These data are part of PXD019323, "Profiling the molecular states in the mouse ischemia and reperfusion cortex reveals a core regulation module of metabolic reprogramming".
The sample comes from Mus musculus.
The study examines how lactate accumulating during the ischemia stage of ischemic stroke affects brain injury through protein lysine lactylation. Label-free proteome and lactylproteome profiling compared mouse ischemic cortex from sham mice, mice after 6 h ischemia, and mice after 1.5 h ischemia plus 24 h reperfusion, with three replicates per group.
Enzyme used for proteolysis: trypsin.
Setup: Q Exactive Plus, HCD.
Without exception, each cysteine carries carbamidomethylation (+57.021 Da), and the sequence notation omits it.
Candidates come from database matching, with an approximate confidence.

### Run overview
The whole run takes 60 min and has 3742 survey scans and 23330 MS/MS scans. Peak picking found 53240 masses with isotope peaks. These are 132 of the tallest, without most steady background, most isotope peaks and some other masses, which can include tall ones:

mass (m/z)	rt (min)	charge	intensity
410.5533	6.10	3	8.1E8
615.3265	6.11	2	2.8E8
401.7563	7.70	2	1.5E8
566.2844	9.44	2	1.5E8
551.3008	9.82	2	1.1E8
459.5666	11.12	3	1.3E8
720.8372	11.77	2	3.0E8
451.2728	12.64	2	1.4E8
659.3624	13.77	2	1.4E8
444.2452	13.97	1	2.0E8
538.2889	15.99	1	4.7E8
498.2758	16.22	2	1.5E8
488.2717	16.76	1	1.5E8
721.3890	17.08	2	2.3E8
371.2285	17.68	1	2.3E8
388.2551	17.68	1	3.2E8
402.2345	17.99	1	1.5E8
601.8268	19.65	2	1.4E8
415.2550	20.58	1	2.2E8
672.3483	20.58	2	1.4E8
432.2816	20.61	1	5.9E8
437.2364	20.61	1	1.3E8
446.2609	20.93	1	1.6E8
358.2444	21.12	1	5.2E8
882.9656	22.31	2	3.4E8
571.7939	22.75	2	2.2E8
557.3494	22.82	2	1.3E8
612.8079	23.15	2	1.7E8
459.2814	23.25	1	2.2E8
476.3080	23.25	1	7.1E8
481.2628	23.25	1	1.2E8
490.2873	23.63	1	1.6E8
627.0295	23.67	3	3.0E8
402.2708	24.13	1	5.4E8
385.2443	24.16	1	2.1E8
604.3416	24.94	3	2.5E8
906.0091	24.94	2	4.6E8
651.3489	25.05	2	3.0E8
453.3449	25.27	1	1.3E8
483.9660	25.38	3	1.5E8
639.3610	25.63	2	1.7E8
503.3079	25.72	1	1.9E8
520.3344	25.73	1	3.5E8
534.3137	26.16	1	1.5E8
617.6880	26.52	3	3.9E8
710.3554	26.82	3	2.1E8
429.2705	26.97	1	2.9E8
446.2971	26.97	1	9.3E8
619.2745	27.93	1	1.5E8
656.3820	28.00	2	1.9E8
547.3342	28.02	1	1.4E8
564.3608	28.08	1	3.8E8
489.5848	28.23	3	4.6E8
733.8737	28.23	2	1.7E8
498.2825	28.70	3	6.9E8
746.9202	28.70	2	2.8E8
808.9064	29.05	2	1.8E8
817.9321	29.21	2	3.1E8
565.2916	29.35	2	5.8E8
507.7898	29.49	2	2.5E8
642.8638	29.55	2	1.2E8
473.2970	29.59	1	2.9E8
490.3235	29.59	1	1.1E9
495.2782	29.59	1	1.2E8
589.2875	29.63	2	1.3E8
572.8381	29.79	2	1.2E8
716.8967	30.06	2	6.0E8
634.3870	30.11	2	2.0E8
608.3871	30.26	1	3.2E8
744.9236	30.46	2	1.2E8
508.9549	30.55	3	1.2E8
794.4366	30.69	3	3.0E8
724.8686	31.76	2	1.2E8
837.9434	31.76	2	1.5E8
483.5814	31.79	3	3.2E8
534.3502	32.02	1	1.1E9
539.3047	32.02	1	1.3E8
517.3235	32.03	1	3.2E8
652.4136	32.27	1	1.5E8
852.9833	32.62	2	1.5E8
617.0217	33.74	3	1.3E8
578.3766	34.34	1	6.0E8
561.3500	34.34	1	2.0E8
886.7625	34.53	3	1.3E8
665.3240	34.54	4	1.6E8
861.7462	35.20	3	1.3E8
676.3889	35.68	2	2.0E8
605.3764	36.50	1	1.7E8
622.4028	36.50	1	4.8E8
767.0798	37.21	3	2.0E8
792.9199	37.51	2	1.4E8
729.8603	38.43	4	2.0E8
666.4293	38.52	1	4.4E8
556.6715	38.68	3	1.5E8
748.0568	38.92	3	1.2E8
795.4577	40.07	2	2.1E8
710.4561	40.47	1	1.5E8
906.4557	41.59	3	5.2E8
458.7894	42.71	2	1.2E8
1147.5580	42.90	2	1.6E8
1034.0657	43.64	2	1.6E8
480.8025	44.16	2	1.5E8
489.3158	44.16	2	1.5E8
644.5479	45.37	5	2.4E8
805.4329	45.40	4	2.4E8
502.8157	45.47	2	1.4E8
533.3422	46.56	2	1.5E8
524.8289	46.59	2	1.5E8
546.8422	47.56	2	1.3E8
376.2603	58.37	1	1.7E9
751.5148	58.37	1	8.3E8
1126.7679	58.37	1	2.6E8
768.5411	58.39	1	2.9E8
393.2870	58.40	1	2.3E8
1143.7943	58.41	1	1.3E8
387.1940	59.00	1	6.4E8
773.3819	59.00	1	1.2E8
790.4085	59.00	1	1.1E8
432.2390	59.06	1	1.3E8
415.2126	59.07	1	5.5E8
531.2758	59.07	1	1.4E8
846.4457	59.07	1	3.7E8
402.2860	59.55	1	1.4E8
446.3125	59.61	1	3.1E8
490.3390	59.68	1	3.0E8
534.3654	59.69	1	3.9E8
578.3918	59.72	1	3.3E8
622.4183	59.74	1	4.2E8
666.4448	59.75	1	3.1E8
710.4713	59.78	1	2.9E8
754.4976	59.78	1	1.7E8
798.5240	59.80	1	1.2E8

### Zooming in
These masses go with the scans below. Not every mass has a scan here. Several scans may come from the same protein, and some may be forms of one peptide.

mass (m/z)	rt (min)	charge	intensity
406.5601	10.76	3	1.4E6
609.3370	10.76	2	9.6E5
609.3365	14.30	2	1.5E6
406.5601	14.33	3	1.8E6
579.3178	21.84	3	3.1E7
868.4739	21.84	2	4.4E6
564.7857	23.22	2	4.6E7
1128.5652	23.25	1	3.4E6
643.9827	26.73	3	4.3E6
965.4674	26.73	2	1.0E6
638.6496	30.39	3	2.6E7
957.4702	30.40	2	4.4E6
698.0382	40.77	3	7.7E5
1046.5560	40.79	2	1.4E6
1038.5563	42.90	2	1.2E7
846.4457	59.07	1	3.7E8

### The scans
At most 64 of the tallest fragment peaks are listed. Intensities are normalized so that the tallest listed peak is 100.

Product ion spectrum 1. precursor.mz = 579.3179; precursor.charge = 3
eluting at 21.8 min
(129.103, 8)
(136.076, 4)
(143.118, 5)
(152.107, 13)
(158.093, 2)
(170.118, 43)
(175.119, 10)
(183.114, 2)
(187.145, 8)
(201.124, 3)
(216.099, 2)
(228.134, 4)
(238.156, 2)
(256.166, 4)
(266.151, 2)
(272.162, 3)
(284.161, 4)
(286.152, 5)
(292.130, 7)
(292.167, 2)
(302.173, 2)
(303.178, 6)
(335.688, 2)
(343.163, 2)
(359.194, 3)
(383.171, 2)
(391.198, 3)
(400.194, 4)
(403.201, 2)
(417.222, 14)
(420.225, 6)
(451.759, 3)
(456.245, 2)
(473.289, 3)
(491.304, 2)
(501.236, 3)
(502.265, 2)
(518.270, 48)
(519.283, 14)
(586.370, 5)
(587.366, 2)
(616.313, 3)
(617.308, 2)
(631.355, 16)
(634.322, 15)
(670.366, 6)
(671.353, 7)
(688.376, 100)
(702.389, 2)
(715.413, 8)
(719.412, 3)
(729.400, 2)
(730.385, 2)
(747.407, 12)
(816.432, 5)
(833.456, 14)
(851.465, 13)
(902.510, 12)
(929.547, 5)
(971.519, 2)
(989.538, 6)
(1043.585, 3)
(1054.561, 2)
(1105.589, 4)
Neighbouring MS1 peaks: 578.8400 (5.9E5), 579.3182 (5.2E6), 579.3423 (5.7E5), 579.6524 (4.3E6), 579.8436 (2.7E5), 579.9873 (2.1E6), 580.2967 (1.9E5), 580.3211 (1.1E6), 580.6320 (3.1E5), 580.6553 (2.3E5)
Candidate: KYQVDLSK[hydroxyisobutyryl]GLTNQR (0.90)
Interpreted peaks:
136.08,imm(Y)
158.09,y1-NH3
175.12,y1
183.11,int(LS-H2O)
201.12,int(LS)
216.10,int(TN)
228.13,int(QV)
272.16,int(K[hydroxyisobutyryl]G)
284.16,int(SK[hydroxyisobutyryl]-H2O)
286.15,y2-NH3
292.13,int(YQ)
292.17,b2
302.17,int(SK[hydroxyisobutyryl])
303.18,y2
335.69,y6-H2O²⁺
343.16,int(QVD)
359.19,int(SK[hydroxyisobutyryl]G)
391.20,int(YQV)
400.19,y3-NH3
403.20,b3-NH3
417.22,y3
420.23,b3
451.76,y7²⁺
456.25,int(QVDL)
502.27,b4-NH3
518.27,y4
616.31,b5-H2O
631.36,y5
634.32,b5
670.37,y6-H2O
671.35,y6-NH3
688.38,y6
719.41,a6
729.40,b6-H2O
730.39,b6-NH3
747.41,b6
816.43,b7-H2O
902.51,y7
989.54,y8
1105.59,b9

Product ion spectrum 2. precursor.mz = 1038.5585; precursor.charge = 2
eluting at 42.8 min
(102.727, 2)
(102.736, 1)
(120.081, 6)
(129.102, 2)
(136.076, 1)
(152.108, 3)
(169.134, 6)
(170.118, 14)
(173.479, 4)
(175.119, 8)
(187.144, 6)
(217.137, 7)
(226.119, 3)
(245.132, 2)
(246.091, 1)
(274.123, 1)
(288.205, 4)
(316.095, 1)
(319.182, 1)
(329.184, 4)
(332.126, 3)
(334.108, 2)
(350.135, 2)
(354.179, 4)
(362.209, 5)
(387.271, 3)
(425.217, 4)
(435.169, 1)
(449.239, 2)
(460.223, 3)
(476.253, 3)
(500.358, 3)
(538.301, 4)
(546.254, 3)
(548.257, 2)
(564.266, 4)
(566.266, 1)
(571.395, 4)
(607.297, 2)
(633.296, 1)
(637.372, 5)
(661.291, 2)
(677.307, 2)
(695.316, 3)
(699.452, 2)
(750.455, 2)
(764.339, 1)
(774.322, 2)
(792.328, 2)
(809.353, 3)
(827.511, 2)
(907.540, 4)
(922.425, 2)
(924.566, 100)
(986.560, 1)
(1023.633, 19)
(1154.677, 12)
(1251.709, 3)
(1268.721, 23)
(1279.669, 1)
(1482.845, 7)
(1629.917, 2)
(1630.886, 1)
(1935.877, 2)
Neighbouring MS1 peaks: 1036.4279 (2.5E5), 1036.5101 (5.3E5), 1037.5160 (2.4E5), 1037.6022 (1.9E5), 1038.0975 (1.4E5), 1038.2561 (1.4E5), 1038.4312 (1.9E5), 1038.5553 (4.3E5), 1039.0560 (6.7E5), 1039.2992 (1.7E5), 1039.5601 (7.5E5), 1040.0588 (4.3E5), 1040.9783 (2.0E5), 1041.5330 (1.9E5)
Candidate: IMDSFK[hydroxyisobutyryl]NMVPQQALVIR (0.90)
Interpreted peaks:
120.08,imm(F)
175.12,y1
217.14,a2
226.12,int(PQ)
245.13,b2
246.09,int(NM)
288.21,y2
316.10,int(MDS-H2O)
329.18,int(K[hydroxyisobutyryl]N)
332.13,int(DSF-H2O)
334.11,int(MDS)
350.14,int(DSF)
354.18,int(PQQ)
362.21,int(FK[hydroxyisobutyryl])
387.27,y3
425.22,int(PQQA)
449.24,int(SFK[hydroxyisobutyryl])
460.22,int(K[hydroxyisobutyryl]NM)
476.25,int(FK[hydroxyisobutyryl]N)
500.36,y4
538.30,int(PQQAL)
564.27,int(DSFK[hydroxyisobutyryl])
571.40,y5
637.37,int(PQQALV)
699.45,y6
827.51,y7
907.54,y8-NH3
924.57,y8
1023.63,y9
1154.68,y10
1268.72,y11
1482.85,y12
1629.92,y13

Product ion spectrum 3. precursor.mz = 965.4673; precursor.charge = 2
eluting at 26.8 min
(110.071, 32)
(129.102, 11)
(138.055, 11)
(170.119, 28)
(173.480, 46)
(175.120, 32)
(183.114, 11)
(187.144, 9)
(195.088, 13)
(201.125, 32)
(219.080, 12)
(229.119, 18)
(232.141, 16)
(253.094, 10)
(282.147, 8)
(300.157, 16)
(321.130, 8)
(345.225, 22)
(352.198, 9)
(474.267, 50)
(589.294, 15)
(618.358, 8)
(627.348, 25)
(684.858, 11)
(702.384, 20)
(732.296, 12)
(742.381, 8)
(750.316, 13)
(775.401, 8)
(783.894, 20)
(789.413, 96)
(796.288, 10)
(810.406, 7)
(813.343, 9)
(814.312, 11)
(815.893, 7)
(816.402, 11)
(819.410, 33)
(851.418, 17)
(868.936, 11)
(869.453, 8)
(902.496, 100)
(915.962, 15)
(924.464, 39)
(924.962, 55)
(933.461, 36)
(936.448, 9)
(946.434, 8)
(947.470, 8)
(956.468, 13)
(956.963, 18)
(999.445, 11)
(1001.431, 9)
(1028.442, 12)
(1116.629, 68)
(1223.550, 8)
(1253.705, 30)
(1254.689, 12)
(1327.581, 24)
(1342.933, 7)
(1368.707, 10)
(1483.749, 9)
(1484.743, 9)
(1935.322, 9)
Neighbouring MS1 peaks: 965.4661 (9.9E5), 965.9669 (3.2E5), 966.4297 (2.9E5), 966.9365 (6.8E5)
Candidate: EVAM[Oxidation]DDHK[hydroxyisobutyryl]LSLDELGR (0.90)
Interpreted peaks:
110.07,imm(H)
175.12,y1
201.13,a2
219.08,int(AM[Oxidation])
229.12,b2
232.14,y2
253.09,int(DH)
282.15,b3-H2O
300.16,b3
345.23,y3
352.20,int(HK[hydroxyisobutyryl])
474.27,y4
589.29,y5
627.35,y10²⁺
684.86,y11²⁺
702.38,y6
742.38,y12²⁺
783.89,y13-CH4SO²⁺
789.41,y7
796.29,b7-H2O
814.31,b7
815.89,y13²⁺
819.41,y14-CH4SO²⁺
851.42,y14²⁺
902.50,y8
956.47,precursor-H2O²⁺
956.96,precursor-NH3²⁺
1028.44,b8
1116.63,y9
1253.71,y10
1368.71,y11
1483.75,y12
1484.74,y12 isotope

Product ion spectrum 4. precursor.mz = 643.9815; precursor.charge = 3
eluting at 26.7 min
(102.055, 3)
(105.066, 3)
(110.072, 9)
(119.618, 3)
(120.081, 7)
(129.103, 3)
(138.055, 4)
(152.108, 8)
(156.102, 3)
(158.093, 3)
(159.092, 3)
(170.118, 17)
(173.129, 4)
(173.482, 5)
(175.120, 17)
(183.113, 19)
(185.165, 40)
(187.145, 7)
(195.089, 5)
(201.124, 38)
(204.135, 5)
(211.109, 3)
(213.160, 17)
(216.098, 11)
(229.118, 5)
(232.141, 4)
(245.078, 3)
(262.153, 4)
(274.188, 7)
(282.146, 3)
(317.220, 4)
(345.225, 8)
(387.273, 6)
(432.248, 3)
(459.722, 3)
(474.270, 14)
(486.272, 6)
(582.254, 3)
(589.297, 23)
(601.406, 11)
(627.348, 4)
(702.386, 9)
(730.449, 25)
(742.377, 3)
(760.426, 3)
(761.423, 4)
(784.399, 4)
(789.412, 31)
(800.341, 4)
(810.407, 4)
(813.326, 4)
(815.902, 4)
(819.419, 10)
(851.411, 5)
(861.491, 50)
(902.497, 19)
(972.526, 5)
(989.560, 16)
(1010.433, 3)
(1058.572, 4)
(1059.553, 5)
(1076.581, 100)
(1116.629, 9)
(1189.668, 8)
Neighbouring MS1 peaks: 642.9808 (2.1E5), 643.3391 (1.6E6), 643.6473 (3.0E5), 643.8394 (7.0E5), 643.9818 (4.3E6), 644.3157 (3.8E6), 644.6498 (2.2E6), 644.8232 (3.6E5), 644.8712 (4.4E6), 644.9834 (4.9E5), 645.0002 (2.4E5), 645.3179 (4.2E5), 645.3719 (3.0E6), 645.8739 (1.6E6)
The same neutral mass as scan 3, at another charge and at about the same time. The peaks in common include that scan's y5, y6, y7, y8, y9, y10²⁺, y12²⁺ and y14²⁺.
Candidate: EVAM[Oxidation]DDHK[hydroxyisobutyryl]LSLDELGR (0.90)
Interpreted peaks:
102.06,a1
110.07,imm(H)
158.09,y1-NH3
175.12,y1
201.12,a2
211.11,b2-H2O
229.12,b2
232.14,y2
282.15,b3-H2O
345.23,y3
474.27,y4
582.25,int(DDHK[hydroxyisobutyryl])
589.30,y5
627.35,y10²⁺
702.39,y6
742.38,y12²⁺
789.41,y7
851.41,y14²⁺
902.50,y8
1010.43,b8-H2O
1116.63,y9

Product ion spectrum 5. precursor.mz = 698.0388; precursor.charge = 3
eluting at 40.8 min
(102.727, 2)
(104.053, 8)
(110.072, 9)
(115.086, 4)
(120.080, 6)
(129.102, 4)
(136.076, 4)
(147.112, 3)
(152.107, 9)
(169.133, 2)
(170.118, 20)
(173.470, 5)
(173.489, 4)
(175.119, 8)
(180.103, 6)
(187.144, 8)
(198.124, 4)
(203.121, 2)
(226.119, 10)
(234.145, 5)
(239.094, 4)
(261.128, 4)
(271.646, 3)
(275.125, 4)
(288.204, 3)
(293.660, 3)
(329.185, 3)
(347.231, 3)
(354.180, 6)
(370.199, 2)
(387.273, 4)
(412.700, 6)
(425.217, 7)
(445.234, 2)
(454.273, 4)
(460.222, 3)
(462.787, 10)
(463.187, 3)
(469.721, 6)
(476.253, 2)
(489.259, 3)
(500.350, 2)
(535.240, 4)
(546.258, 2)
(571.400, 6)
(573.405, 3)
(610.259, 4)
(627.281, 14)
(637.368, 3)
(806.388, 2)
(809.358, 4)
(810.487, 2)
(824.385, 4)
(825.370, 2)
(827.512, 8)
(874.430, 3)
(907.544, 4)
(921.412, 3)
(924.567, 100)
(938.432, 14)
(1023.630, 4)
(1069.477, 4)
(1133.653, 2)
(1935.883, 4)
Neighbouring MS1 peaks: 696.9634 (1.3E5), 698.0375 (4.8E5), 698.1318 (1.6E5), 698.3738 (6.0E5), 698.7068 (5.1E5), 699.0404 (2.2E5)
Against scan 2, the neutral mass is about 15.99 Da heavier. Recurring here: scan 2's y1, y2, y3, y5, y7, y8 and y9. Shifted by that mass: that scan's b2 to 261.13.
Candidate: IM[Oxidation]DSFK[hydroxyisobutyryl]NMVPQQALVIR (0.90)
Interpreted peaks:
104.05,imm(M)
120.08,imm(F)
175.12,y1
198.12,int(PQ-CO)
226.12,int(PQ)
261.13,b2
288.20,y2
329.19,int(K[hydroxyisobutyryl]N)
354.18,int(PQQ)
387.27,y3
412.70,b6²⁺
425.22,int(PQQA)
454.27,y8-NH3²⁺
460.22,int(K[hydroxyisobutyryl]NM)
462.79,y8²⁺
463.19,b4
469.72,b7²⁺
476.25,int(FK[hydroxyisobutyryl]N)
535.24,b8²⁺
546.26,b5-CH4SO
571.40,y5
610.26,b5
637.37,int(PQQALV)
810.49,y7-NH3
824.39,b6
827.51,y7
874.43,b7-CH4SO
907.54,y8-NH3
921.41,b7-NH3
924.57,y8
938.43,b7
1023.63,y9
1069.48,b8

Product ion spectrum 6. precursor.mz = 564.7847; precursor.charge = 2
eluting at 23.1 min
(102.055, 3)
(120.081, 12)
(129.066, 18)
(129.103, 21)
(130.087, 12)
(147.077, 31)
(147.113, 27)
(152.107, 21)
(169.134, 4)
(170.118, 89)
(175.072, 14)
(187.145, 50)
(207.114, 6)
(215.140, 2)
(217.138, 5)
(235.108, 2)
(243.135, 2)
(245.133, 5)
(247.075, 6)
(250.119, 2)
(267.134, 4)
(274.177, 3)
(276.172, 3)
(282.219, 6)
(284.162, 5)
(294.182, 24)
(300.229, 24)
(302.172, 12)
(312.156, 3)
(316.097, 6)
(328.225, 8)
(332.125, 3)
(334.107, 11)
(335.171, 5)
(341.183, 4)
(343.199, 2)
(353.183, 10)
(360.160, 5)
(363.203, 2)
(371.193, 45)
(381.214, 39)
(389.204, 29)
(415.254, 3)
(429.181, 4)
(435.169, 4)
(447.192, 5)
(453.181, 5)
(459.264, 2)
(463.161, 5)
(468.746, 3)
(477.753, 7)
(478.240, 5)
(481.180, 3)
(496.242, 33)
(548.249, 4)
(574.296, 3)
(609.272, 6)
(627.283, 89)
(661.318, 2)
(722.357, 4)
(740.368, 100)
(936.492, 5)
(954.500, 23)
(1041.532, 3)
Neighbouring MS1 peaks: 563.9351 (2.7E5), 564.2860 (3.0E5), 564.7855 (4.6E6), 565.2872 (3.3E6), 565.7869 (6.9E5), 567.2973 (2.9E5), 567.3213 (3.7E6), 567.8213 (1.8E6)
Candidate: SSK[hydroxyisobutyryl]IMDSFK (0.90)
Interpreted peaks:
120.08,imm(F)
129.10,y1-H2O
130.09,y1-NH3
147.08,a2
147.11,y1
175.07,b2
207.11,int(SF-CO)
217.14,int(IM-CO)
235.11,int(SF)
243.14,b4-NH3²⁺
245.13,int(IM)
247.08,int(MD)
274.18,int(SK[hydroxyisobutyryl]-CO)
276.17,y2-H2O
284.16,int(SK[hydroxyisobutyryl]-H2O)
294.18,y2
300.23,int(K[hydroxyisobutyryl]I-CO)
302.17,int(SK[hydroxyisobutyryl])
316.10,int(MDS-H2O)
328.23,int(K[hydroxyisobutyryl]I)
334.11,int(MDS)
360.16,int(IMD)
363.20,y3-H2O
371.19,b3-H2O
381.21,y3
389.20,b3
415.25,int(SK[hydroxyisobutyryl]I)
447.19,int(IMDS)
459.26,int(K[hydroxyisobutyryl]IM)
468.75,y7-H2O²⁺
477.75,y7²⁺
481.18,int(MDSF)
496.24,y4
574.30,int(K[hydroxyisobutyryl]IMD)
609.27,y5-H2O
627.28,y5
722.36,y6-H2O
740.37,y6
936.49,y7-H2O
954.50,y7
1041.53,y8

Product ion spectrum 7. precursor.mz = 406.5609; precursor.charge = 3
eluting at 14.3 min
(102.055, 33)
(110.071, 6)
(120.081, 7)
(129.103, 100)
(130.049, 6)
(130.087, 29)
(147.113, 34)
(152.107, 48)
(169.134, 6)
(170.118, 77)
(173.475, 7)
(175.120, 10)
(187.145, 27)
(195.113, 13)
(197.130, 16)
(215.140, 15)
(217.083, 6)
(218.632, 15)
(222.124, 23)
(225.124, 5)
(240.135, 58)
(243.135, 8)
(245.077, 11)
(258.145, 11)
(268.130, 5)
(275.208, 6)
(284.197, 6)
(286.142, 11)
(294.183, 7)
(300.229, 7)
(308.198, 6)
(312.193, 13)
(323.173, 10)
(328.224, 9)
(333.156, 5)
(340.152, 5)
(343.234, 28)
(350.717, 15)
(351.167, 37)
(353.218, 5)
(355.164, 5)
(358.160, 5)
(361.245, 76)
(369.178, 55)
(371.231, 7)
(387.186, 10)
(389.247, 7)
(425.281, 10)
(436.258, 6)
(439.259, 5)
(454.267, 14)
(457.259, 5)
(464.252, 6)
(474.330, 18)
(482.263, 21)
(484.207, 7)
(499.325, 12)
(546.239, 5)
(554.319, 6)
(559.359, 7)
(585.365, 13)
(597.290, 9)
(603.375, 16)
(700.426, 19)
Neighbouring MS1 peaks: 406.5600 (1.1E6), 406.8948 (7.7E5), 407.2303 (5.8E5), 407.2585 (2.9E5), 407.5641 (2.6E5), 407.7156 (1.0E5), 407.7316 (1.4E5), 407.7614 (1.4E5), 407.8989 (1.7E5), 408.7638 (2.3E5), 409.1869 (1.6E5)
Candidate: EKELDELK[hydroxyisobutyryl]K (0.90)
Interpreted peaks:
102.06,a1
129.10,y1-H2O
130.09,y1-NH3
147.11,y1
240.14,b2-H2O
258.15,b2
340.15,int(ELD-H2O)
343.23,y2-H2O
353.22,int(KEL-H2O)
358.16,int(ELD)
361.25,y2
369.18,b3-H2O
371.23,int(KEL)
387.19,b3
474.33,y3
482.26,b4-H2O
585.37,y4-H2O
597.29,b5-H2O
603.38,y4

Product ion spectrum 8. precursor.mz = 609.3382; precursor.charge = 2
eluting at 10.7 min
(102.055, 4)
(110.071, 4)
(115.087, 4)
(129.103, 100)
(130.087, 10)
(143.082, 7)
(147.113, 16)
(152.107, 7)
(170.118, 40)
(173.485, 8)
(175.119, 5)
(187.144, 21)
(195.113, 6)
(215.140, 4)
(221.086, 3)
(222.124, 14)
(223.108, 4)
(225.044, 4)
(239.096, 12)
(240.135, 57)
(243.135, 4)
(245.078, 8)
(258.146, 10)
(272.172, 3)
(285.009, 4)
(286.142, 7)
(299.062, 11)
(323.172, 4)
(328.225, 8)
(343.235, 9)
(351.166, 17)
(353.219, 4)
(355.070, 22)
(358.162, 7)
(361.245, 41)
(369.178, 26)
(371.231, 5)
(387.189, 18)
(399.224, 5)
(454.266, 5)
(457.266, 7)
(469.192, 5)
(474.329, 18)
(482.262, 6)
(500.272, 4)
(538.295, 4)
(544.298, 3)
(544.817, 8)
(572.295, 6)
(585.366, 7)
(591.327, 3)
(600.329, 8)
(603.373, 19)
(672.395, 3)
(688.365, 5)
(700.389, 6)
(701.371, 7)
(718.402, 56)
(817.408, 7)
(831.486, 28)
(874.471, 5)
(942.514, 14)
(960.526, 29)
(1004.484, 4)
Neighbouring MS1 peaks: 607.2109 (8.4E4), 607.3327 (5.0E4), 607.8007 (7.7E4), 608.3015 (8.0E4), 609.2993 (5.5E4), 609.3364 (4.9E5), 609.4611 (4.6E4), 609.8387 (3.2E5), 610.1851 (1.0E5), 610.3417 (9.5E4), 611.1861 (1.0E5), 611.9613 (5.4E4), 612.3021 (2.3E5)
The same neutral mass as scan 7, in a different charge state, but 4 min earlier. Recurring here: scan 7's b2, b3, y1, y2, y3 and y4.
Candidate: EKELDELK[hydroxyisobutyryl]K (0.90)
Interpreted peaks:
102.06,a1
129.10,y1-H2O
130.09,y1-NH3
147.11,y1
215.14,int(EL-CO)
240.14,b2-H2O
243.14,int(EL)
245.08,int(DE)
258.15,b2
328.23,int(LK[hydroxyisobutyryl])
343.24,y2-H2O
353.22,int(KEL-H2O)
358.16,int(ELD)
361.25,y2
369.18,b3-H2O
371.23,int(KEL)
387.19,b3
457.27,int(ELK[hydroxyisobutyryl])
474.33,y3
482.26,b4-H2O
500.27,b4
544.82,y8²⁺
572.30,int(DELK[hydroxyisobutyryl])
585.37,y4-H2O
600.33,precursor-H2O²⁺
603.37,y4
700.39,y5-H2O
701.37,y5-NH3
718.40,y5
831.49,y6
942.51,y7-H2O
960.53,y7

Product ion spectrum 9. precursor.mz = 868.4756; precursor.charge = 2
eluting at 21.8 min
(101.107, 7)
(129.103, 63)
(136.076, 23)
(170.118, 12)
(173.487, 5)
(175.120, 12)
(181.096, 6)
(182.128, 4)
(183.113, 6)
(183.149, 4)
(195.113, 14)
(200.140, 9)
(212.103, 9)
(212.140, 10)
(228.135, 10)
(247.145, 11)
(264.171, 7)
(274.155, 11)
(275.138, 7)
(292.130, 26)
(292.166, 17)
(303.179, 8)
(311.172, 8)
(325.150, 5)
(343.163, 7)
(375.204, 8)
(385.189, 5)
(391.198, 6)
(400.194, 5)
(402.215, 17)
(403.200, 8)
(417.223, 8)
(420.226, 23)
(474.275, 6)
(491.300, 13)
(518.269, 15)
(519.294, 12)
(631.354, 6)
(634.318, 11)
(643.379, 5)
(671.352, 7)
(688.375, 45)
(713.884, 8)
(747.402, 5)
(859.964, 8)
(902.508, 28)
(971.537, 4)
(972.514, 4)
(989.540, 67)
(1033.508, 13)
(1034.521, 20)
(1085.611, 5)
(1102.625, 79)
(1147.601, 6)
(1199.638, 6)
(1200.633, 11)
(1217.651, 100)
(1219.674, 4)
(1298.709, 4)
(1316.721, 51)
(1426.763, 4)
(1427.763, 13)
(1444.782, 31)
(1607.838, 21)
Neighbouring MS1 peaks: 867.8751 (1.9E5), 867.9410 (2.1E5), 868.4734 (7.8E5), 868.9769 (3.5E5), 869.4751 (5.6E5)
Same neutral mass as scan 1, in a different charge state and at about the same time. The peaks in common include scan 1's y1, y2, y3, y4, y5, y6, y7 and y8.
Candidate: KYQVDLSK[hydroxyisobutyryl]GLTNQR (0.90)
Interpreted peaks:
101.11,a1
136.08,imm(Y)
175.12,y1
200.14,int(QV-CO)
228.14,int(QV)
264.17,a2
274.16,b2-H2O
275.14,b2-NH3
292.13,int(YQ)
292.17,b2
303.18,y2
343.16,int(QVD)
391.20,int(YQV)
400.19,y3-NH3
402.22,b3-H2O
403.20,b3-NH3
417.22,y3
420.23,b3
491.30,a4
518.27,y4
519.29,b4
631.35,y5
634.32,b5
671.35,y6-NH3
688.38,y6
713.88,y12-H2O²⁺
747.40,b6
859.96,precursor-NH3²⁺
902.51,y7
971.54,y8-H2O
972.51,y8-NH3
989.54,y8
1102.63,y9
1199.64,y10-H2O
1200.63,y10-NH3
1217.65,y10
1298.71,y11-H2O
1316.72,y11
1426.76,y12-H2O
1427.76,y12-NH3
1444.78,y12
1607.84,y13

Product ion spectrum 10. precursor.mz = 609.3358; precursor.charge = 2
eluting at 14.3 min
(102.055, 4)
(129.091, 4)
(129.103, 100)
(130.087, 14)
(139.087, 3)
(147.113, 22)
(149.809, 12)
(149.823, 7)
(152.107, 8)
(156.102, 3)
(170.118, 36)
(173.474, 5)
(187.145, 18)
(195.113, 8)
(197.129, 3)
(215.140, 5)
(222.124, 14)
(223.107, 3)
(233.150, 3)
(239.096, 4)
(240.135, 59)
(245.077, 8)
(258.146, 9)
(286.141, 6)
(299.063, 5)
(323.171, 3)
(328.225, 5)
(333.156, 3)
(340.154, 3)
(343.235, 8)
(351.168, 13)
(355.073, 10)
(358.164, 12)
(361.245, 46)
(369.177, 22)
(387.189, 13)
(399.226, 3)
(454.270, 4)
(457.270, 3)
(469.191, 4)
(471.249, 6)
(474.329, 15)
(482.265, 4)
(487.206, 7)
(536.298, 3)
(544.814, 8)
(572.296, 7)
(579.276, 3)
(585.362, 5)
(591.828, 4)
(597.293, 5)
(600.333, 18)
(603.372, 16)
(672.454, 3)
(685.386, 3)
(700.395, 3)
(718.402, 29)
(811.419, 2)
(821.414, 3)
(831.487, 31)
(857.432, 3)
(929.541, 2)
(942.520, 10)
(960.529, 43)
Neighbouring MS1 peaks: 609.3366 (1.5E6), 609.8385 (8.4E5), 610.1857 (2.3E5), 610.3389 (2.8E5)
Same neutral mass as scan 7, at another charge and at about the same time. The peaks in common include scan 7's b2, b3, y1, y2, y3 and y4.
Candidate: EKELDELK[hydroxyisobutyryl]K (0.90)
Interpreted peaks:
102.06,a1
129.10,y1-H2O
130.09,y1-NH3
147.11,y1
240.14,b2-H2O
245.08,int(DE)
258.15,b2
328.23,int(LK[hydroxyisobutyryl])
340.15,int(ELD-H2O)
343.24,y2-H2O
358.16,int(ELD)
361.25,y2
369.18,b3-H2O
387.19,b3
457.27,int(ELK[hydroxyisobutyryl])
471.25,int(LDEL)
474.33,y3
482.27,b4-H2O
487.21,int(ELDE)
536.30,y8-NH3²⁺
544.81,y8²⁺
572.30,int(DELK[hydroxyisobutyryl])
585.36,y4-H2O
597.29,b5-H2O
600.33,precursor-H2O²⁺
603.37,y4
700.40,y5-H2O
718.40,y5
831.49,y6
857.43,b7
942.52,y7-H2O
960.53,y7

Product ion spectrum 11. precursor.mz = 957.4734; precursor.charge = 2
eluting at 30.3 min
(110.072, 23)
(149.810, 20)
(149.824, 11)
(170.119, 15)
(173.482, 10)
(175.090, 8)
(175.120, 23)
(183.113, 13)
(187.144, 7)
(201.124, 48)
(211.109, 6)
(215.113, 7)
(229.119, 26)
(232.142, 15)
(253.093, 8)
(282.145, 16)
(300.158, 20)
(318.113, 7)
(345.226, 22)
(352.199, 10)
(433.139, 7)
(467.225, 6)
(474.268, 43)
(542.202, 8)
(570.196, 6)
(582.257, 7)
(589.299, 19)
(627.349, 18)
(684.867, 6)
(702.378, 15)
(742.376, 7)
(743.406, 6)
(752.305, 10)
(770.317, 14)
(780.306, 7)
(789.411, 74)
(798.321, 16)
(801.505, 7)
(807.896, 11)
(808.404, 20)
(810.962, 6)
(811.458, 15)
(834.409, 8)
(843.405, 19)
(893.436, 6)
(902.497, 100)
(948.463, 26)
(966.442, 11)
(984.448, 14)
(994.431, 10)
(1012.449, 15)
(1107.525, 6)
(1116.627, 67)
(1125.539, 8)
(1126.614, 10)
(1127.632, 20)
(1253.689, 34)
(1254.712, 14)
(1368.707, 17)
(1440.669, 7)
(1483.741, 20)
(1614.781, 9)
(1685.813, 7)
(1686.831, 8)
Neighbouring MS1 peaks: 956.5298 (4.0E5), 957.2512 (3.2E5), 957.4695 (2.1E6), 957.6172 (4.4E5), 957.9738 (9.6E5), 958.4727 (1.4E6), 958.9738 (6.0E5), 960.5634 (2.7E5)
Relative to scan 3, the neutral mass is about 15.99 Da lighter. The peaks in common include that scan's y8, y9, y10, y10²⁺, y11, y11²⁺, y12 and y12²⁺. Moved by the same mass, divided by the ion's charge: that scan's b7 to 798.32, b8 to 1012.45, y13²⁺ to 807.90, y14²⁺ to 843.41.
Candidate: EVAMDDHK[hydroxyisobutyryl]LSLDELGR (0.90)
Interpreted peaks:
110.07,imm(H)
175.12,y1
201.12,a2
211.11,b2-H2O
215.11,y2-NH3
229.12,b2
232.14,y2
253.09,int(DH)
282.15,b3-H2O
300.16,b3
318.11,int(AMD)
345.23,y3
352.20,int(HK[hydroxyisobutyryl])
433.14,int(AMDD)
467.23,int(DHK[hydroxyisobutyryl])
474.27,y4
582.26,int(DDHK[hydroxyisobutyryl])
589.30,y5
627.35,y10²⁺
684.87,y11²⁺
702.38,y6
742.38,y12²⁺
770.32,a7
780.31,b7-H2O
789.41,y7
798.32,b7
807.90,y13²⁺
808.40,y13²⁺ isotope
834.41,y14-H2O²⁺
843.41,y14²⁺
902.50,y8
948.46,precursor-H2O²⁺
984.45,a8
994.43,b8-H2O
1012.45,b8
1107.53,b9-H2O
1116.63,y9
1125.54,b9
1253.69,y10
1368.71,y11
1440.67,b12
1483.74,y12
1614.78,y13
1685.81,y14
1686.83,y14 isotope

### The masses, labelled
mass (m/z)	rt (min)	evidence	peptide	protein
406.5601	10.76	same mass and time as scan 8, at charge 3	EKELDELK[hydroxyisobutyryl]K	Atp1a2
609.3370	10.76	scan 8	EKELDELK[hydroxyisobutyryl]K	Atp1a2
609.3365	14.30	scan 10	EKELDELK[hydroxyisobutyryl]K	Atp1a2
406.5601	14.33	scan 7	EKELDELK[hydroxyisobutyryl]K	Atp1a2
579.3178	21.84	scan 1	KYQVDLSK[hydroxyisobutyryl]GLTNQR	Atp1a2
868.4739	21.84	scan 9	KYQVDLSK[hydroxyisobutyryl]GLTNQR	Atp1a2
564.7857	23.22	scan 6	SSK[hydroxyisobutyryl]IMDSFK	Atp1a2
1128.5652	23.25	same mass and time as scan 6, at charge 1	SSK[hydroxyisobutyryl]IMDSFK	Atp1a2
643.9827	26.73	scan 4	EVAM[Oxidation]DDHK[hydroxyisobutyryl]LSLDELGR	Atp1a2
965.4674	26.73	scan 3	EVAM[Oxidation]DDHK[hydroxyisobutyryl]LSLDELGR	Atp1a2
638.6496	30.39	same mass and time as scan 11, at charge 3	EVAMDDHK[hydroxyisobutyryl]LSLDELGR	Atp1a2
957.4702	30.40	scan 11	EVAMDDHK[hydroxyisobutyryl]LSLDELGR	Atp1a2
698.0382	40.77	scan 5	IM[Oxidation]DSFK[hydroxyisobutyryl]NMVPQQALVIR	Atp1a2
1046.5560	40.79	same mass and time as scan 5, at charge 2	IM[Oxidation]DSFK[hydroxyisobutyryl]NMVPQQALVIR	Atp1a2
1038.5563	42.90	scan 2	IMDSFK[hydroxyisobutyryl]NMVPQQALVIR	Atp1a2
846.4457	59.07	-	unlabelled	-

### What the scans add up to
- Scans 1, 2, 3, 4, 5, 6, 7, 8, 9, 10 and 11: 5 peptides of Sodium/potassium-transporting ATPase subunit alpha-2 (Atp1a2, Q6PIE5). These scans cover residues 27-65 and 152-171 of its 1020 residues.